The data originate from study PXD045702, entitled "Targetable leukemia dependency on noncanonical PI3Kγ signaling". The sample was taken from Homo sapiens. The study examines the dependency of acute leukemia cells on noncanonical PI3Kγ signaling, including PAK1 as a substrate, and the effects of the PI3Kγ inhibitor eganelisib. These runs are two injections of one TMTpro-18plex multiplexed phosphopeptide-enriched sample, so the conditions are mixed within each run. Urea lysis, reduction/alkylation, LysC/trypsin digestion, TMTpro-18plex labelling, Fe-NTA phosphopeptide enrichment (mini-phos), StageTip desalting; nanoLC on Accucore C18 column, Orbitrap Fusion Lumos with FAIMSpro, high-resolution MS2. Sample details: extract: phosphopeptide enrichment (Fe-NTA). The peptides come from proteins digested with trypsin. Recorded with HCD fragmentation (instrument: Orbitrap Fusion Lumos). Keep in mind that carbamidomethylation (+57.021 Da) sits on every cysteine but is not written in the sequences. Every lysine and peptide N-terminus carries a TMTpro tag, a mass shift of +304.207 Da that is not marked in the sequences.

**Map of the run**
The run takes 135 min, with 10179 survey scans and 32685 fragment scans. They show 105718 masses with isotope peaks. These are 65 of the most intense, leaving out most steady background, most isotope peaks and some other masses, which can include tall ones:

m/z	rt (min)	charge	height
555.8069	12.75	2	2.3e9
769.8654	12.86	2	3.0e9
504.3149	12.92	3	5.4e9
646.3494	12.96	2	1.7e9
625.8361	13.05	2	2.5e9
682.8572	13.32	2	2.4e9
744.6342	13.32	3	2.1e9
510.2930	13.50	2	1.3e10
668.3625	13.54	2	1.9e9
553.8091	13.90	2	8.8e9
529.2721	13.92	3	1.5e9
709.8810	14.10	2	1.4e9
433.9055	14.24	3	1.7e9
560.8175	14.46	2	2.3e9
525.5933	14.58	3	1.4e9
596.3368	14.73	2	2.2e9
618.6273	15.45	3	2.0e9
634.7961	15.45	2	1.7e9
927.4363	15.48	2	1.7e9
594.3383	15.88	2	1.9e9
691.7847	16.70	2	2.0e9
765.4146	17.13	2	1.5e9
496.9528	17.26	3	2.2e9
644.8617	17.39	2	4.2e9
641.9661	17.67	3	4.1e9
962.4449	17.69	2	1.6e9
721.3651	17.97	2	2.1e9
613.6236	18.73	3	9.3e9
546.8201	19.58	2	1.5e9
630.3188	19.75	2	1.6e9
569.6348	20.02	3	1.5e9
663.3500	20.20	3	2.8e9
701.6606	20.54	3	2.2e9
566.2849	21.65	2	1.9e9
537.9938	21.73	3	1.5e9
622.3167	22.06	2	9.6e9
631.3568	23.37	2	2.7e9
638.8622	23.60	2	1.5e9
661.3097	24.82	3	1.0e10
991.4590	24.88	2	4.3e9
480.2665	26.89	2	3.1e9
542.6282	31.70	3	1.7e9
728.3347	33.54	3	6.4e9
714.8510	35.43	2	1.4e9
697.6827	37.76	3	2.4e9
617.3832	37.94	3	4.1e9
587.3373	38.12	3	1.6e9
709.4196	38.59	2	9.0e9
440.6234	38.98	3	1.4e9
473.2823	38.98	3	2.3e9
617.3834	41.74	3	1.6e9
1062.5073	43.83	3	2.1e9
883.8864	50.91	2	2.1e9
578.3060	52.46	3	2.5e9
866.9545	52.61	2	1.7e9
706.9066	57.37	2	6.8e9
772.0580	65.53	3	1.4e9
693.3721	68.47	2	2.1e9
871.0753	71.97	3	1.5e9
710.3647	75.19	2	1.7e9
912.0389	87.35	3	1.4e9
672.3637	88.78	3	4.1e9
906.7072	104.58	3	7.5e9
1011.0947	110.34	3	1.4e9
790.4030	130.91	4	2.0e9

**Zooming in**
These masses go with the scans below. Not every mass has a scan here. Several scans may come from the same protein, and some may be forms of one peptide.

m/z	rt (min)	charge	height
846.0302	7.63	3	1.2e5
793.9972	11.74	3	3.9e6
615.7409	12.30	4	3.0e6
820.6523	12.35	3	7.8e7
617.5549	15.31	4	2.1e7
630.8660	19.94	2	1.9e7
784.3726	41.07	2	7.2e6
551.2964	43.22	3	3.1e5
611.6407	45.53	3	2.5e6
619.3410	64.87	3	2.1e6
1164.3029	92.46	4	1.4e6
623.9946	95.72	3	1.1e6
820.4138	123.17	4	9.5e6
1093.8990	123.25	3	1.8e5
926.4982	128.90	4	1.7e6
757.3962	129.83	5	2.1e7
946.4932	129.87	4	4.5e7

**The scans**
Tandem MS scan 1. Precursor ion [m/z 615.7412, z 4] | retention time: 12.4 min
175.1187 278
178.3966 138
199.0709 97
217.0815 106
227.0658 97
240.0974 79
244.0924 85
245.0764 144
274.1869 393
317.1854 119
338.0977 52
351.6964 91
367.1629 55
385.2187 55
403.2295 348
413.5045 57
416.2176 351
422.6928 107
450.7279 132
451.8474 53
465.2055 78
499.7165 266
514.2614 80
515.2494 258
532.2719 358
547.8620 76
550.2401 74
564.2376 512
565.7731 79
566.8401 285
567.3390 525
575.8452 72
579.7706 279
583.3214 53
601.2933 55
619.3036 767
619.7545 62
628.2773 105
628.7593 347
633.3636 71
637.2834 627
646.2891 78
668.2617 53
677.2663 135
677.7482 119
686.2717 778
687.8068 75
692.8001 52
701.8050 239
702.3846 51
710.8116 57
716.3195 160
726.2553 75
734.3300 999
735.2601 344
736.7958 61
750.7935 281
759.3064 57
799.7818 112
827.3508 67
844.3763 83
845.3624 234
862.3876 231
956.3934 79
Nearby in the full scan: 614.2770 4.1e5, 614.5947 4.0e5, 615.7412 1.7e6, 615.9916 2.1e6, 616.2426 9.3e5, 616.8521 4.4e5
Leading candidate: RGDS(ph)ES(ph)EEDEQDSEEVR
Confidence in the match: 0.99
Assignments:
m/z 175.1187: y1
m/z 199.0709: SE-H2O internal
m/z 217.0815: SE internal
m/z 227.0658: ED-H2O internal
m/z 244.0924: QD internal
m/z 245.0764: ED internal
m/z 274.1869: y2
m/z 317.1854: b3^2
m/z 351.6964: b4-H3PO4^2
m/z 385.2187: y3-H2O
m/z 403.2295: y3
m/z 416.2176: b5-H3PO4^2
m/z 422.6928: y7-H2O^2
m/z 465.2055: b5^2
m/z 499.7165: b6-H3PO4^2
m/z 514.2614: y4-H2O
m/z 515.2494: y4-NH3
m/z 532.2719: y4
m/z 564.2376: b7-H3PO4^2
m/z 601.2933: y5-H2O
m/z 619.3036: y5
m/z 628.7593: b8-H3PO4^2
m/z 633.3636: b3
m/z 677.7482: b8^2
m/z 686.2717: b9-H3PO4^2
m/z 702.3846: b4-H3PO4
m/z 716.3195: y6-H2O
m/z 726.2553: b9-H2O^2
m/z 734.3300: y6
m/z 735.2601: b9^2
m/z 750.7935: b10-H3PO4^2
m/z 799.7818: b10^2
m/z 844.3763: y7-H2O
m/z 845.3624: y7-NH3
m/z 862.3876: y7

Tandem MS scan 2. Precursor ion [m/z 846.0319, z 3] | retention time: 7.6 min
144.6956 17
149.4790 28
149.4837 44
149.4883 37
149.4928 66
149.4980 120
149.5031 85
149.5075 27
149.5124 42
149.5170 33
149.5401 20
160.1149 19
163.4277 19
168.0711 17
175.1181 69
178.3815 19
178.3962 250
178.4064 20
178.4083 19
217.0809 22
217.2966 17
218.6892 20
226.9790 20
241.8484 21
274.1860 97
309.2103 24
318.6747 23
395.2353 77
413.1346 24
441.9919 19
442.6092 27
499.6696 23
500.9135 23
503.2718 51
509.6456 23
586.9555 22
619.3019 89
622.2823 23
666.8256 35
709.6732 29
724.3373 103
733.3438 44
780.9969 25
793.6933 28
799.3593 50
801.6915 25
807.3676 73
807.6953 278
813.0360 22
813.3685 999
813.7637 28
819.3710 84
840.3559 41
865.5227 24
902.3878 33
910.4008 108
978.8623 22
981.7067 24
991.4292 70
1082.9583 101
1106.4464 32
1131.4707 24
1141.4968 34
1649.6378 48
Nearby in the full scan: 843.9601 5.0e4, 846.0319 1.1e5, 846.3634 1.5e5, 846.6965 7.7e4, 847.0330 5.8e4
Relative to scan 1, this peptide measures about 76.14 Da heavier. Shared peaks include scan 1's y1, y2 and y5. Moved by the same mass, divided by the ion's charge: scan 1's b5^2 to 503.2718 (b6^2 here).
Leading candidate: RRGDSES(ph)EEDEQDSEEVR
Confidence in the match: 0.85
Assignments:
m/z 175.1181: y1
m/z 217.0809: SE internal
m/z 274.1860: y2
m/z 309.2103: b2^2
m/z 395.2353: b4^2
m/z 503.2718: b6^2
m/z 619.3019: y5
m/z 666.8256: b9-H3PO4^2
m/z 724.3373: b10-H3PO4^2
m/z 813.3685: prec-H3PO4^3
m/z 840.3559: prec-NH3^3
m/z 910.4008: b13-H3PO4^2
m/z 991.4292: y8
m/z 1082.9583: b16-H3PO4^2
m/z 1106.4464: y9
m/z 1649.6378: y14-H3PO4

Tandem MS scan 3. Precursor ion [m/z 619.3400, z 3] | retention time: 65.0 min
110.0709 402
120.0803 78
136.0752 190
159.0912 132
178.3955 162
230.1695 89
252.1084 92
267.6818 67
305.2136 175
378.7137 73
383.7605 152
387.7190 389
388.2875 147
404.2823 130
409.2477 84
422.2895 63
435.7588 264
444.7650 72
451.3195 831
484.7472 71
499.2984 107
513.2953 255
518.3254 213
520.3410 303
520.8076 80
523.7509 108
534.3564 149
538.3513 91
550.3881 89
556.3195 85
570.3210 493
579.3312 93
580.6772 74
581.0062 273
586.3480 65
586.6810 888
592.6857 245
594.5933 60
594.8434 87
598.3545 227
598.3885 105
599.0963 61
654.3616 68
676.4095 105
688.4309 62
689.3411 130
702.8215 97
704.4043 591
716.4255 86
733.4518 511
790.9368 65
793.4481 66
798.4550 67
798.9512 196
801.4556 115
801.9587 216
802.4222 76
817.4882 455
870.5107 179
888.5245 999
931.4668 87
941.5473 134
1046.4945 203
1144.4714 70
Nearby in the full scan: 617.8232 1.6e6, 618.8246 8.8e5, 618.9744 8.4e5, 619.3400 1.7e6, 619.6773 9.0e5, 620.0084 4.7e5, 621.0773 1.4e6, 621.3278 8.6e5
Leading candidate: VNWLAHNVS(ph)K
Confidence in the match: 0.99
Assignments:
m/z 110.0709: H immonium
m/z 159.0912: W immonium
m/z 252.1084: HN internal
m/z 305.2136: whole tag
m/z 404.2823: b1
m/z 435.7588: y5-H3PO4^2
m/z 451.3195: y1
m/z 484.7472: y5^2
m/z 513.2953: b6^2
m/z 518.3254: b2
m/z 520.3410: y2-H3PO4
m/z 570.3210: b7^2
m/z 586.6810: prec-H3PO4^3
m/z 654.3616: b9-H3PO4^2
m/z 676.4095: a3
m/z 704.4043: b3
m/z 733.4518: y4-H3PO4
m/z 817.4882: b4
m/z 870.5107: b5-H2O
m/z 888.5245: b5
m/z 941.5473: y6-H3PO4

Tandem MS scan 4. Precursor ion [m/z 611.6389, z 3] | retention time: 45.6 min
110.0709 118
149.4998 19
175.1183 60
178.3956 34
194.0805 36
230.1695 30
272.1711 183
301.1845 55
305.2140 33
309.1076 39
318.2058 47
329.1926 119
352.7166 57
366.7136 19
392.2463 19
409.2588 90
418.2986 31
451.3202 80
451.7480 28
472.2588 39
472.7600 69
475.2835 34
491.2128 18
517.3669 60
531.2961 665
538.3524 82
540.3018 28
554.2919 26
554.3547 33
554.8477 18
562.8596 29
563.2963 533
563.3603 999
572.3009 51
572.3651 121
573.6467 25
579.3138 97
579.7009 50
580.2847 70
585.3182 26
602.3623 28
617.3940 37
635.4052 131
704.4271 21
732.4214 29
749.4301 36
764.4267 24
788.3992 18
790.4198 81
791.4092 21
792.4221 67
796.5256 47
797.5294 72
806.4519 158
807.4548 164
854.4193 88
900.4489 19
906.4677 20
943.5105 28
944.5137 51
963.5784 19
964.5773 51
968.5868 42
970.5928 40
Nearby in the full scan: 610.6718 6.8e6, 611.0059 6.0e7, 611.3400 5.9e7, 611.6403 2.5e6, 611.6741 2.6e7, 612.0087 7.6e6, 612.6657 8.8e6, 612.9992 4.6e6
Leading candidate: SAS(ph)PYHGFTIVNR
Confidence in the match: 0.85
Assignments:
m/z 110.0709: H immonium
m/z 175.1183: y1
m/z 305.2140: whole tag
m/z 392.2463: b1
m/z 472.2588: y8^2
m/z 602.3623: y5
m/z 749.4301: y6
m/z 792.4221: b5-H3PO4
m/z 806.4519: y7
m/z 807.4548: y7 isotope
m/z 943.5105: y8

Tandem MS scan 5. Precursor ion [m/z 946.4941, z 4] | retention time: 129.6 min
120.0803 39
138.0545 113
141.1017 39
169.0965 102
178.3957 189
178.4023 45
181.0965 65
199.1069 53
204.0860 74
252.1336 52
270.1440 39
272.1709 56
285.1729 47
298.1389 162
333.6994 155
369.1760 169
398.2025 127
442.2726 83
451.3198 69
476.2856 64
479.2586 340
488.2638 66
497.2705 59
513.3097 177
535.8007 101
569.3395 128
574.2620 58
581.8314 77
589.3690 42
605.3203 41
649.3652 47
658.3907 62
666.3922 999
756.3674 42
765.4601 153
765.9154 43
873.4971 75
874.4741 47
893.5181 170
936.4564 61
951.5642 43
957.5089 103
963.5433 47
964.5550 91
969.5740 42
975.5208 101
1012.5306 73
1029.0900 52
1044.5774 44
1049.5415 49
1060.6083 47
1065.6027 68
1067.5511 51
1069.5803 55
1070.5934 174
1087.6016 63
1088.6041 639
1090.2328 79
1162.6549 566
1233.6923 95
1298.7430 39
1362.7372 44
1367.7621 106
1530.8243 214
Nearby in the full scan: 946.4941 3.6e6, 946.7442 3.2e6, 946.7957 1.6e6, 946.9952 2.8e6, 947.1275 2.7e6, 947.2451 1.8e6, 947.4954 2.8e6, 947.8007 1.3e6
Leading candidate: HAPTYTIPLS(ph)PVLS(ph)PTLPAEAPTAQVPPSLPR
Confidence in the match: 0.90
Alternative assignments: HAPTYTIPLS(ph)PVLSPT(ph)LPAEAPTAQVPPSLPR, probability 0.05
Same sequence; the site is what is uncertain.
Assignments under the best match:
m/z 141.1017: AP-CO internal
m/z 169.0965: AP internal
m/z 181.0965: PT-H2O internal
m/z 199.1069: PT internal
m/z 252.1336: APT-H2O internal
m/z 270.1440: APT internal
m/z 272.1709: y2
m/z 285.1729: y5^2
m/z 298.1389: PAE internal
m/z 333.6994: y6^2
m/z 369.1760: PAEA internal
m/z 398.2025: PTAQ internal
m/z 442.2726: b1
m/z 479.2586: b6-H2O^2
m/z 488.2638: b6^2
m/z 497.2705: PTAQV internal
m/z 513.3097: b2
m/z 535.8007: b7-H2O^2
m/z 569.3395: y5
m/z 574.2620: PLS(ph)PV internal
m/z 581.8314: y11^2
m/z 649.3652: y6-NH3
m/z 666.3922: y6
m/z 765.4601: y7
m/z 765.9154: y15^2
m/z 874.4741: b5
m/z 893.5181: y8
m/z 957.5089: b6-H2O
m/z 964.5550: y9
m/z 975.5208: b6
m/z 1060.6083: a7
m/z 1065.6027: y10
m/z 1070.5934: b7-H2O
m/z 1088.6041: b7
m/z 1162.6549: y11
m/z 1233.6923: y12
m/z 1298.7430: b9
m/z 1362.7372: y13
m/z 1367.7621: b10-H3PO4
m/z 1530.8243: y15

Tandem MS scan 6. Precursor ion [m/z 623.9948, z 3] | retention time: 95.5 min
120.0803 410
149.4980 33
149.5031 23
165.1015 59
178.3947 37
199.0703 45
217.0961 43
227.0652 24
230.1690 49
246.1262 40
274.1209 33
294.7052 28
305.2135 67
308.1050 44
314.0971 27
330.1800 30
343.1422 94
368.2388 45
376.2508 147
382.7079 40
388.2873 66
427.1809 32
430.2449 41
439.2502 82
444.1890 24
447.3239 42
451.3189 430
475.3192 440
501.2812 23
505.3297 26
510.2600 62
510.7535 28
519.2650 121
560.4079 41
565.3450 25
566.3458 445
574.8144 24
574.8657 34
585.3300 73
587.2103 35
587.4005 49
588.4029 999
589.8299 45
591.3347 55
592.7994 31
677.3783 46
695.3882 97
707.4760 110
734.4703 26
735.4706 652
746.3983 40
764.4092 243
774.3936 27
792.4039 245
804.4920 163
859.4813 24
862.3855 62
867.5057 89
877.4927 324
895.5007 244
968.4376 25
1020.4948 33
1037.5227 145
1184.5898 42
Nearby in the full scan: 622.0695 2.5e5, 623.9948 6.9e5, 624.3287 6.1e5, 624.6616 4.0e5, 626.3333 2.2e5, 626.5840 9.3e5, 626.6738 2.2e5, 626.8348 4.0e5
Leading candidate: AVLFCLS(ph)EDK
Confidence in the match: 0.99
Assignments:
m/z 120.0803: F immonium
m/z 246.1262: CL-CO internal
m/z 274.1209: CL internal
m/z 305.2135: whole tag
m/z 308.1050: FC internal
m/z 376.2508: b1
m/z 382.7079: y4-H3PO4^2
m/z 439.2502: y5-H3PO4^2
m/z 447.3239: a2
m/z 451.3189: y1
m/z 475.3192: b2
m/z 519.2650: y6-H3PO4^2
m/z 560.4079: a3
m/z 566.3458: y2
m/z 588.4029: b3
m/z 591.3347: prec-H3PO4^3
m/z 592.7994: y7-H3PO4^2
m/z 677.3783: y3-H2O
m/z 695.3882: y3
m/z 707.4760: a4
m/z 735.4706: b4
m/z 764.4092: y4-H3PO4
m/z 862.3855: y4
m/z 867.5057: a5
m/z 877.4927: b5-H2O
m/z 895.5007: b5
m/z 1037.5227: y6-H3PO4
m/z 1184.5898: y7-H3PO4

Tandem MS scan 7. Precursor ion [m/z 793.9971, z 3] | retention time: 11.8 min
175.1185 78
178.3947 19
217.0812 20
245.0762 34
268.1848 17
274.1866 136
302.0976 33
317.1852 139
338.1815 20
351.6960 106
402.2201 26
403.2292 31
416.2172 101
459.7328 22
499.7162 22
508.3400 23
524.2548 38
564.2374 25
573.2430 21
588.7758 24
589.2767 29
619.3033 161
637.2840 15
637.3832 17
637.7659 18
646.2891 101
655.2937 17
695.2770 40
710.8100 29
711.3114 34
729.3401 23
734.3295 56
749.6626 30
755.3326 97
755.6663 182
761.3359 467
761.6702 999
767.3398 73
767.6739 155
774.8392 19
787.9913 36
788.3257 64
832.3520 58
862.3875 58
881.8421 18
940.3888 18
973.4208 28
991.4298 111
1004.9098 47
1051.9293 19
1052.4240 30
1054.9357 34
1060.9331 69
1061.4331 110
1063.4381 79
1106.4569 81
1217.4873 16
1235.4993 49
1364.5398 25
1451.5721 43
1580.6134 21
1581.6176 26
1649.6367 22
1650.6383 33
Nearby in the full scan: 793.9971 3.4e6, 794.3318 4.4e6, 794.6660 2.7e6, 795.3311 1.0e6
Compared with scan 1, the neutral mass is about 79.97 Da lighter. Recurring here: that scan's b3^2, y1, y2, y3, y5, y6 and y7. Shifted by that mass, divided by the ion's charge: that scan's b8^2 to 637.7659, b9^2 to 695.2770.
Leading candidate: RGDS(ph)ESEEDEQDSEEVR
Confidence in the match: 0.99
Assignments:
m/z 175.1185: y1
m/z 217.0812: ES internal
m/z 245.0762: ED internal
m/z 274.1866: y2
m/z 317.1852: b3^2
m/z 351.6960: b4-H3PO4^2
m/z 403.2292: y3
m/z 416.2172: b5-H3PO4^2
m/z 459.7328: b6-H3PO4^2
m/z 499.7162: b6-H2O^2
m/z 524.2548: b7-H3PO4^2
m/z 564.2374: b7-H2O^2
m/z 573.2430: b7^2
m/z 588.7758: b8-H3PO4^2
m/z 589.2767: b8-H3PO4^2 isotope
m/z 619.3033: y5
m/z 637.7659: b8^2
m/z 646.2891: b9-H3PO4^2
m/z 695.2770: b9^2
m/z 710.8100: b10-H3PO4^2
m/z 711.3114: b10-H3PO4^2 isotope
m/z 734.3295: y6
m/z 761.3359: prec-H3PO4^3
m/z 761.6702: prec-H3PO4^3 isotope
m/z 774.8392: b11-H3PO4^2
m/z 787.9913: prec-H2O^3
m/z 788.3257: prec-NH3^3
m/z 832.3520: b12-H3PO4^2
m/z 862.3875: y7
m/z 940.3888: b14-H3PO4^2
m/z 973.4208: y8-H2O
m/z 991.4298: y8
m/z 1004.9098: b15-H3PO4^2
m/z 1106.4569: y9
m/z 1217.4873: y10-H2O
m/z 1235.4993: y10
m/z 1364.5398: y11
m/z 1451.5721: y12
m/z 1580.6134: y13
m/z 1581.6176: y13 isotope
m/z 1649.6367: y14-H3PO4
m/z 1650.6383: y14-H3PO4 isotope

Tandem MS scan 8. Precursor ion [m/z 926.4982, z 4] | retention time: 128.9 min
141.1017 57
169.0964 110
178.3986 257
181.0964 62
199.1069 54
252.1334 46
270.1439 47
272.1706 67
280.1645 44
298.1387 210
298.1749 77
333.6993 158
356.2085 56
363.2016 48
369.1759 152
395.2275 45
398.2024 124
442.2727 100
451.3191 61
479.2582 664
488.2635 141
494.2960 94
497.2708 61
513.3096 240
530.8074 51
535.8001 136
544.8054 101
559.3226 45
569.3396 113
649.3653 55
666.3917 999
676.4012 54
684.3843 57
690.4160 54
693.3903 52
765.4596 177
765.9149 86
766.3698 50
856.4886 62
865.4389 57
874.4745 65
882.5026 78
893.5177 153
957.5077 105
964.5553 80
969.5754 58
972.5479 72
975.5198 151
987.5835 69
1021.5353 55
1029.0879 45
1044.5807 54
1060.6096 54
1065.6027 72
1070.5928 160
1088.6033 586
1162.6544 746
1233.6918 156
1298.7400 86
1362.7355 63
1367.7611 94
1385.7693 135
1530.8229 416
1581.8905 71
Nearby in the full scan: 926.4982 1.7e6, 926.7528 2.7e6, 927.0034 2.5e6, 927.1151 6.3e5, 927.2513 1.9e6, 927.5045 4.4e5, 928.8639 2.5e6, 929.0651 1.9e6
Against scan 5, this peptide measures about 79.98 Da lighter. Recurring here: that scan's y8, y9, y10, y11, y12, y13, y15 and y15^2.
Leading candidate: HAPTYTIPLSPVLS(ph)PTLPAEAPTAQVPPSLPR
Confidence in the match: 0.95
Assignments:
m/z 141.1017: AP-CO internal
m/z 169.0964: AP internal
m/z 181.0964: PT-H2O internal
m/z 199.1069: PT internal
m/z 252.1334: APT-H2O internal
m/z 270.1439: APT internal
m/z 272.1706: y2
m/z 280.1645: PLS-H2O internal
m/z 298.1387: PAE internal
m/z 298.1749: PLS internal
m/z 333.6993: y6^2
m/z 356.2085: b4^2
m/z 369.1759: PAEA internal
m/z 395.2275: PLSP internal
m/z 398.2024: PTAQ internal
m/z 442.2727: b1
m/z 479.2582: b6-H2O^2
m/z 488.2635: b6^2
m/z 494.2960: PLSPV internal
m/z 497.2708: PTAQV internal
m/z 513.3096: b2
m/z 535.8001: b7-H2O^2
m/z 544.8054: b7^2
m/z 569.3396: y5
m/z 649.3653: y6-NH3
m/z 666.3917: y6
m/z 684.3843: b10-H2O^2
m/z 693.3903: b10^2
m/z 765.4596: y7
m/z 765.9149: y15^2
m/z 874.4745: b5
m/z 882.5026: b14-H3PO4^2
m/z 893.5177: y8
m/z 957.5077: b6-H2O
m/z 964.5553: y9
m/z 975.5198: b6
m/z 1021.5353: b16-H2O^2
m/z 1060.6096: a7
m/z 1065.6027: y10
m/z 1070.5928: b7-H2O
m/z 1088.6033: b7
m/z 1162.6544: y11
m/z 1233.6918: y12
m/z 1298.7400: b9
m/z 1362.7355: y13
m/z 1367.7611: b10-H2O
m/z 1385.7693: b10
m/z 1530.8229: y15
m/z 1581.8905: b12

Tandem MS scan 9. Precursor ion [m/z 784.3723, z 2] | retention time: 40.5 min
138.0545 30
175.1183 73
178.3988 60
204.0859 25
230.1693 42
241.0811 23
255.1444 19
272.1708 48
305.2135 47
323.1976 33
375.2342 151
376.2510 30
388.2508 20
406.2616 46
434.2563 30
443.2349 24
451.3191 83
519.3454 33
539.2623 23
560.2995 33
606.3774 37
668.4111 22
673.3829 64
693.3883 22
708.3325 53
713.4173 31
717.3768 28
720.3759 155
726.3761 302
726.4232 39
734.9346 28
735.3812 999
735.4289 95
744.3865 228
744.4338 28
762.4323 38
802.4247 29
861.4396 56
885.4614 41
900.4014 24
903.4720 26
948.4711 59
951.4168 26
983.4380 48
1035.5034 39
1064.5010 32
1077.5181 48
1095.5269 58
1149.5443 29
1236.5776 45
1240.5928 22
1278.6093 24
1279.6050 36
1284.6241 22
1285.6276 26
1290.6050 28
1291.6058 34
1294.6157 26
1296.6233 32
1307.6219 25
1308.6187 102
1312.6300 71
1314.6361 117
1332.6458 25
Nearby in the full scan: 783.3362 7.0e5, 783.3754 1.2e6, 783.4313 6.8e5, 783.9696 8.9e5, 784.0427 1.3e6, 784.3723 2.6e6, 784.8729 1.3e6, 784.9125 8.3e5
Leading candidate: TLSSS(ph)SMDLSR
Confidence in the match: 0.55
Alternative assignments: TLSS(ph)SSMDLSR, probability 0.40
Same sequence; the site is what is uncertain.
Assignments under the best match:
m/z 175.1183: y1
m/z 305.2135: whole tag
m/z 375.2342: y3
m/z 406.2616: b1
m/z 519.3454: b2
m/z 606.3774: b3
m/z 708.3325: y6
m/z 735.3812: prec-H3PO4^2
m/z 762.4323: b5-H3PO4
m/z 951.4168: y9-H3PO4
m/z 1064.5010: y10-H3PO4
m/z 1095.5269: b8-H3PO4

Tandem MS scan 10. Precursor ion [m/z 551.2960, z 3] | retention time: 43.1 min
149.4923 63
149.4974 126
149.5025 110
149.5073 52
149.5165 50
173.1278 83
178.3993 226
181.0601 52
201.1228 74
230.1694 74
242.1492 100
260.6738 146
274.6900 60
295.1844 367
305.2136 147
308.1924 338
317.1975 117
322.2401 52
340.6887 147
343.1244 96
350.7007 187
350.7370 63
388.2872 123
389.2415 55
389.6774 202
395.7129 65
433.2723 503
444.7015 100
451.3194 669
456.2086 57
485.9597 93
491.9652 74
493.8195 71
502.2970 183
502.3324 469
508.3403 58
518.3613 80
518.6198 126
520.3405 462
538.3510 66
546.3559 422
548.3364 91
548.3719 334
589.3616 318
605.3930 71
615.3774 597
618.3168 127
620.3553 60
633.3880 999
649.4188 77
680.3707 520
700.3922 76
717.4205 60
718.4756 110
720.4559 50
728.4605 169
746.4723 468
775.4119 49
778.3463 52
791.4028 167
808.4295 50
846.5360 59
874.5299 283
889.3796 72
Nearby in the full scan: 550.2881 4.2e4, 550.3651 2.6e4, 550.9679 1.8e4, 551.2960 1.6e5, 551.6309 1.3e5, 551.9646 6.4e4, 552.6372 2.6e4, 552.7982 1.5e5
Leading candidate: QLSLQCS(ph)K
Confidence in the match: 0.99
Assignments:
m/z 173.1278: LS-CO internal
m/z 201.1228: LS internal
m/z 242.1492: LQ internal
m/z 260.6738: y2-H3PO4^2
m/z 305.2136: whole tag
m/z 340.6887: y3-H3PO4^2
m/z 389.6774: y3^2
m/z 433.2723: b1
m/z 444.7015: y4-H2O^2
m/z 451.3194: y1
m/z 518.3613: a2
m/z 520.3405: y2-H3PO4
m/z 546.3559: b2
m/z 605.3930: a3
m/z 615.3774: b3-H2O
m/z 618.3168: y2
m/z 633.3880: b3
m/z 680.3707: y3-H3PO4
m/z 718.4756: a4
m/z 728.4605: b4-H2O
m/z 746.4723: b4
m/z 778.3463: y3
m/z 808.4295: y4-H3PO4
m/z 846.5360: a5
m/z 874.5299: b5
m/z 889.3796: y4-NH3

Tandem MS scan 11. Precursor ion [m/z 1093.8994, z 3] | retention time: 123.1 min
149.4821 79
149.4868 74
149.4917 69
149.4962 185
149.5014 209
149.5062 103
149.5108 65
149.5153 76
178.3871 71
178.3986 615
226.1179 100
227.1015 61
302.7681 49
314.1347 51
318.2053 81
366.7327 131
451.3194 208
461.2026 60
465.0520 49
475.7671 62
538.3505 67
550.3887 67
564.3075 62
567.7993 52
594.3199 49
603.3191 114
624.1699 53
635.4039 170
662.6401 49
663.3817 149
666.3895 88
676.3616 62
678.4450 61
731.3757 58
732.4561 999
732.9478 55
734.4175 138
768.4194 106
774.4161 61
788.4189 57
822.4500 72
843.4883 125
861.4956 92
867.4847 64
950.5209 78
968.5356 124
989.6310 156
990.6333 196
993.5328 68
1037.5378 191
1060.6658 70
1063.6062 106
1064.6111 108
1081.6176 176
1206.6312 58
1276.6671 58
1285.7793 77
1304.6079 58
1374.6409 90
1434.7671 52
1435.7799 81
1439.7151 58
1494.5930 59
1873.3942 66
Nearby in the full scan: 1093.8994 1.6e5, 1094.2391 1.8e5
Leading candidate: GAMVASFS(ph)PAAGQLATPESFIEPPSK with an M+1 precursor
Confidence in the match: 0.65
Alternative assignments: GAMVAS(ph)FSPAAGQLATPESFIEPPSK with an M+1 precursor, probability 0.35
Same sequence; the site is what is uncertain.
Assignments under the best match:
m/z 227.1015: PE internal
m/z 314.1347: PES internal
m/z 318.2053: y3^2
m/z 366.7327: y4^2
m/z 451.3194: y1
m/z 461.2026: PESF internal
m/z 538.3505: y2
m/z 564.3075: b3
m/z 635.4039: y3
m/z 663.3817: b4
m/z 732.4561: y4
m/z 734.4175: b5
m/z 768.4194: y11^2
m/z 843.4883: y5-H2O
m/z 861.4956: y5
m/z 1037.5378: b8-H3PO4
m/z 1276.6671: b11-H3PO4
m/z 1374.6409: b11
m/z 1434.7671: y10
m/z 1435.7799: y10 isotope

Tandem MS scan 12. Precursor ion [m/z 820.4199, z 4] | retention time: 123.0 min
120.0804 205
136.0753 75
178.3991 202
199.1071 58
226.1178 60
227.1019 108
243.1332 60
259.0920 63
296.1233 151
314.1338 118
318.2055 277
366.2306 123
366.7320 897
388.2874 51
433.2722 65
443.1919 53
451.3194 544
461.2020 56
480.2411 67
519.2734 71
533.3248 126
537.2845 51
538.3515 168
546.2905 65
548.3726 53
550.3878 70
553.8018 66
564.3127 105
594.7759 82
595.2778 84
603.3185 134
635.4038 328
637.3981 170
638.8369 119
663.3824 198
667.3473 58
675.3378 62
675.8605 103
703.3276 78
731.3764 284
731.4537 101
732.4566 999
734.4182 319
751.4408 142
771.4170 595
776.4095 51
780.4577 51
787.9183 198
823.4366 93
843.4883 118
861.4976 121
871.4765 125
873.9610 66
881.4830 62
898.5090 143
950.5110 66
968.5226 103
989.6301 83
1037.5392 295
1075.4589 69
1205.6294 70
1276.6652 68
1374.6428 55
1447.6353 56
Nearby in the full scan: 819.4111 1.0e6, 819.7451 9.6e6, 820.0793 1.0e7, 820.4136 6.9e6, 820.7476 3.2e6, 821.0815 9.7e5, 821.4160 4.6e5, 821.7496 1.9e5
Leading candidate: GAMVASFS(ph)PAAGQLATPESFIEPPSK
Confidence in the match: 0.85
Alternative assignments: GAMVAS(ph)FSPAAGQLATPESFIEPPSK, probability 0.15
Same sequence; the site is what is uncertain.
Assignments under the best match:
m/z 120.0804: F immonium
m/z 199.1071: TP internal
m/z 227.1019: PE internal
m/z 243.1332: IE internal
m/z 296.1233: PES-H2O internal
m/z 314.1338: PES internal
m/z 318.2055: y3^2
m/z 366.7320: y4^2
m/z 433.2722: b2
m/z 451.3194: y1
m/z 461.2020: PESF internal
m/z 538.3515: y2
m/z 564.3127: b3
m/z 635.4038: y3
m/z 663.3824: b4
m/z 703.3276: PESFIE internal
m/z 732.4566: y4
m/z 734.4182: b5
m/z 843.4883: y5-H2O
m/z 861.4976: y5
m/z 950.5110: b7-H2O
m/z 968.5226: b7
m/z 1037.5392: b8-H3PO4
m/z 1205.6294: b10-H3PO4
m/z 1276.6652: b11-H3PO4
m/z 1374.6428: b11

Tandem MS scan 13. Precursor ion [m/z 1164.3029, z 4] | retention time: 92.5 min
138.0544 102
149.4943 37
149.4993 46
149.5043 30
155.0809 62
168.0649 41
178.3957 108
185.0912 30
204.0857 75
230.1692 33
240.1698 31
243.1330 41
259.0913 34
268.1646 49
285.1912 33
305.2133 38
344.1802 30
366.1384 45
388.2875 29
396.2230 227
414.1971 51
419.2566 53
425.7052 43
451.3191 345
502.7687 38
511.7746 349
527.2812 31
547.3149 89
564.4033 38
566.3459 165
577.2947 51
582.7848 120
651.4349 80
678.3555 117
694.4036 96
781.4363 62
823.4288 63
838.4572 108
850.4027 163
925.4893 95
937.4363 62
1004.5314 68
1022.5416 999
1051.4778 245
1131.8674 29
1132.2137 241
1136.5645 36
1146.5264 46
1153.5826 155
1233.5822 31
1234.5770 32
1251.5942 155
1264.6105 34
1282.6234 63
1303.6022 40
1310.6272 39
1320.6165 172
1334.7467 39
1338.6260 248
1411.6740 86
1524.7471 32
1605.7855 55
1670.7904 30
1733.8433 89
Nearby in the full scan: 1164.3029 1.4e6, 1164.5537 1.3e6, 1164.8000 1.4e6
Leading candidate: NQMGDSNISSPGLQPS(ph)TQLSNLGSTETLEEMPSGSQDK with an M+1 precursor
Confidence in the match: 0.25
Alternative assignments: NQMGDSNISSPGLQPSTQLSNLGS(ph)TETLEEMPSGSQDK with an M+1 precursor, probability 0.25; NQMGDSNISSPGLQPSTQLS(ph)NLGSTETLEEMPSGSQDK with an M+1 precursor, probability 0.25; NQMGDSNISSPGLQPSTQLSNLGST(ph)ETLEEMPSGSQDK with an M+1 precursor, probability 0.10
Same sequence; the site is what is uncertain.
Assignments under the best match:
m/z 155.0809: PG internal
m/z 185.0912: SP internal
m/z 243.1330: LE internal
m/z 259.0913: EE internal
m/z 268.1646: PGL internal
m/z 305.2133: whole tag
m/z 344.1802: ETL internal
m/z 396.2230: PGLQ internal
m/z 419.2566: b1
m/z 451.3191: y1
m/z 502.7687: y7-H2O^2
m/z 511.7746: y7^2
m/z 547.3149: b2
m/z 566.3459: y2
m/z 577.2947: y8^2
m/z 678.3555: b3
m/z 694.4036: y3
m/z 781.4363: y4
m/z 838.4572: y5
m/z 850.4027: b5
m/z 925.4893: y6
m/z 937.4363: b6
m/z 1004.5314: y7-H2O
m/z 1022.5416: y7
m/z 1051.4778: b7
m/z 1136.5645: y8-NH3
m/z 1153.5826: y8
m/z 1233.5822: b9-H2O
m/z 1234.5770: b9-NH3
m/z 1251.5942: b9
m/z 1264.6105: y9-H2O
m/z 1282.6234: y9
m/z 1310.6272: a10
m/z 1320.6165: b10-H2O
m/z 1338.6260: b10
m/z 1411.6740: y10
m/z 1524.7471: y11
m/z 1605.7855: b13
m/z 1733.8433: b14

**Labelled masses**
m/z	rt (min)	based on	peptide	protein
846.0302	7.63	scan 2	RRGDSES(ph)EEDEQDSEEVR	C9orf78
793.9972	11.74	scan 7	RGDS(ph)ESEEDEQDSEEVR	C9orf78
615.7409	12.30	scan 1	RGDS(ph)ES(ph)EEDEQDSEEVR	C9orf78
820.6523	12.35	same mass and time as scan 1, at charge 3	RGDS(ph)ES(ph)EEDEQDSEEVR	C9orf78
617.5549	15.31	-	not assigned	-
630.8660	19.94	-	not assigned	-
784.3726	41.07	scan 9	TLSSS(ph)SMDLSR (site uncertain)	KLC2
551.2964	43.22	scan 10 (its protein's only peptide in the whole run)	QLSLQCS(ph)K	SH3BP5 (rests on one peptide)
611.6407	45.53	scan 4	SAS(ph)PYHGFTIVNR	DCP1A
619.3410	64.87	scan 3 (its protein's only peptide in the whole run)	VNWLAHNVS(ph)K	PIK3CD (rests on one peptide)
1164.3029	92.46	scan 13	NQMGDSNISSPGLQPS(ph)TQLSNLGSTETLEEMPSGSQDK with an M+1 precursor (site uncertain)	DCP1A
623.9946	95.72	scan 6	AVLFCLS(ph)EDK	CFL1
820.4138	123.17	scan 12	GAMVASFS(ph)PAAGQLATPESFIEPPSK (site uncertain)	DCP1A
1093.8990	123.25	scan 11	GAMVASFS(ph)PAAGQLATPESFIEPPSK with an M+1 precursor (site uncertain)	DCP1A
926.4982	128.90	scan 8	HAPTYTIPLSPVLS(ph)PTLPAEAPTAQVPPSLPR	DCP1A
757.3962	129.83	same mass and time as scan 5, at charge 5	HAPTYTIPLS(ph)PVLS(ph)PTLPAEAPTAQVPPSLPR (site uncertain)	DCP1A
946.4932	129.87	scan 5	HAPTYTIPLS(ph)PVLS(ph)PTLPAEAPTAQVPPSLPR (site uncertain)	DCP1A

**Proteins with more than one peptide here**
- Scans 1, 2 and 7: 2 peptides of Splicing factor C9orf78 (C9orf78, Q9NZ63). These scans cover residues 11-28 of its 289 residues.
- Scans 4, 5, 8, 11, 12 and 13: 4 peptides of mRNA-decapping enzyme 1A (DCP1A, Q9NPI6). These scans cover residues 60-72, 171-208, 306-337 and 415-440 of its 582 residues.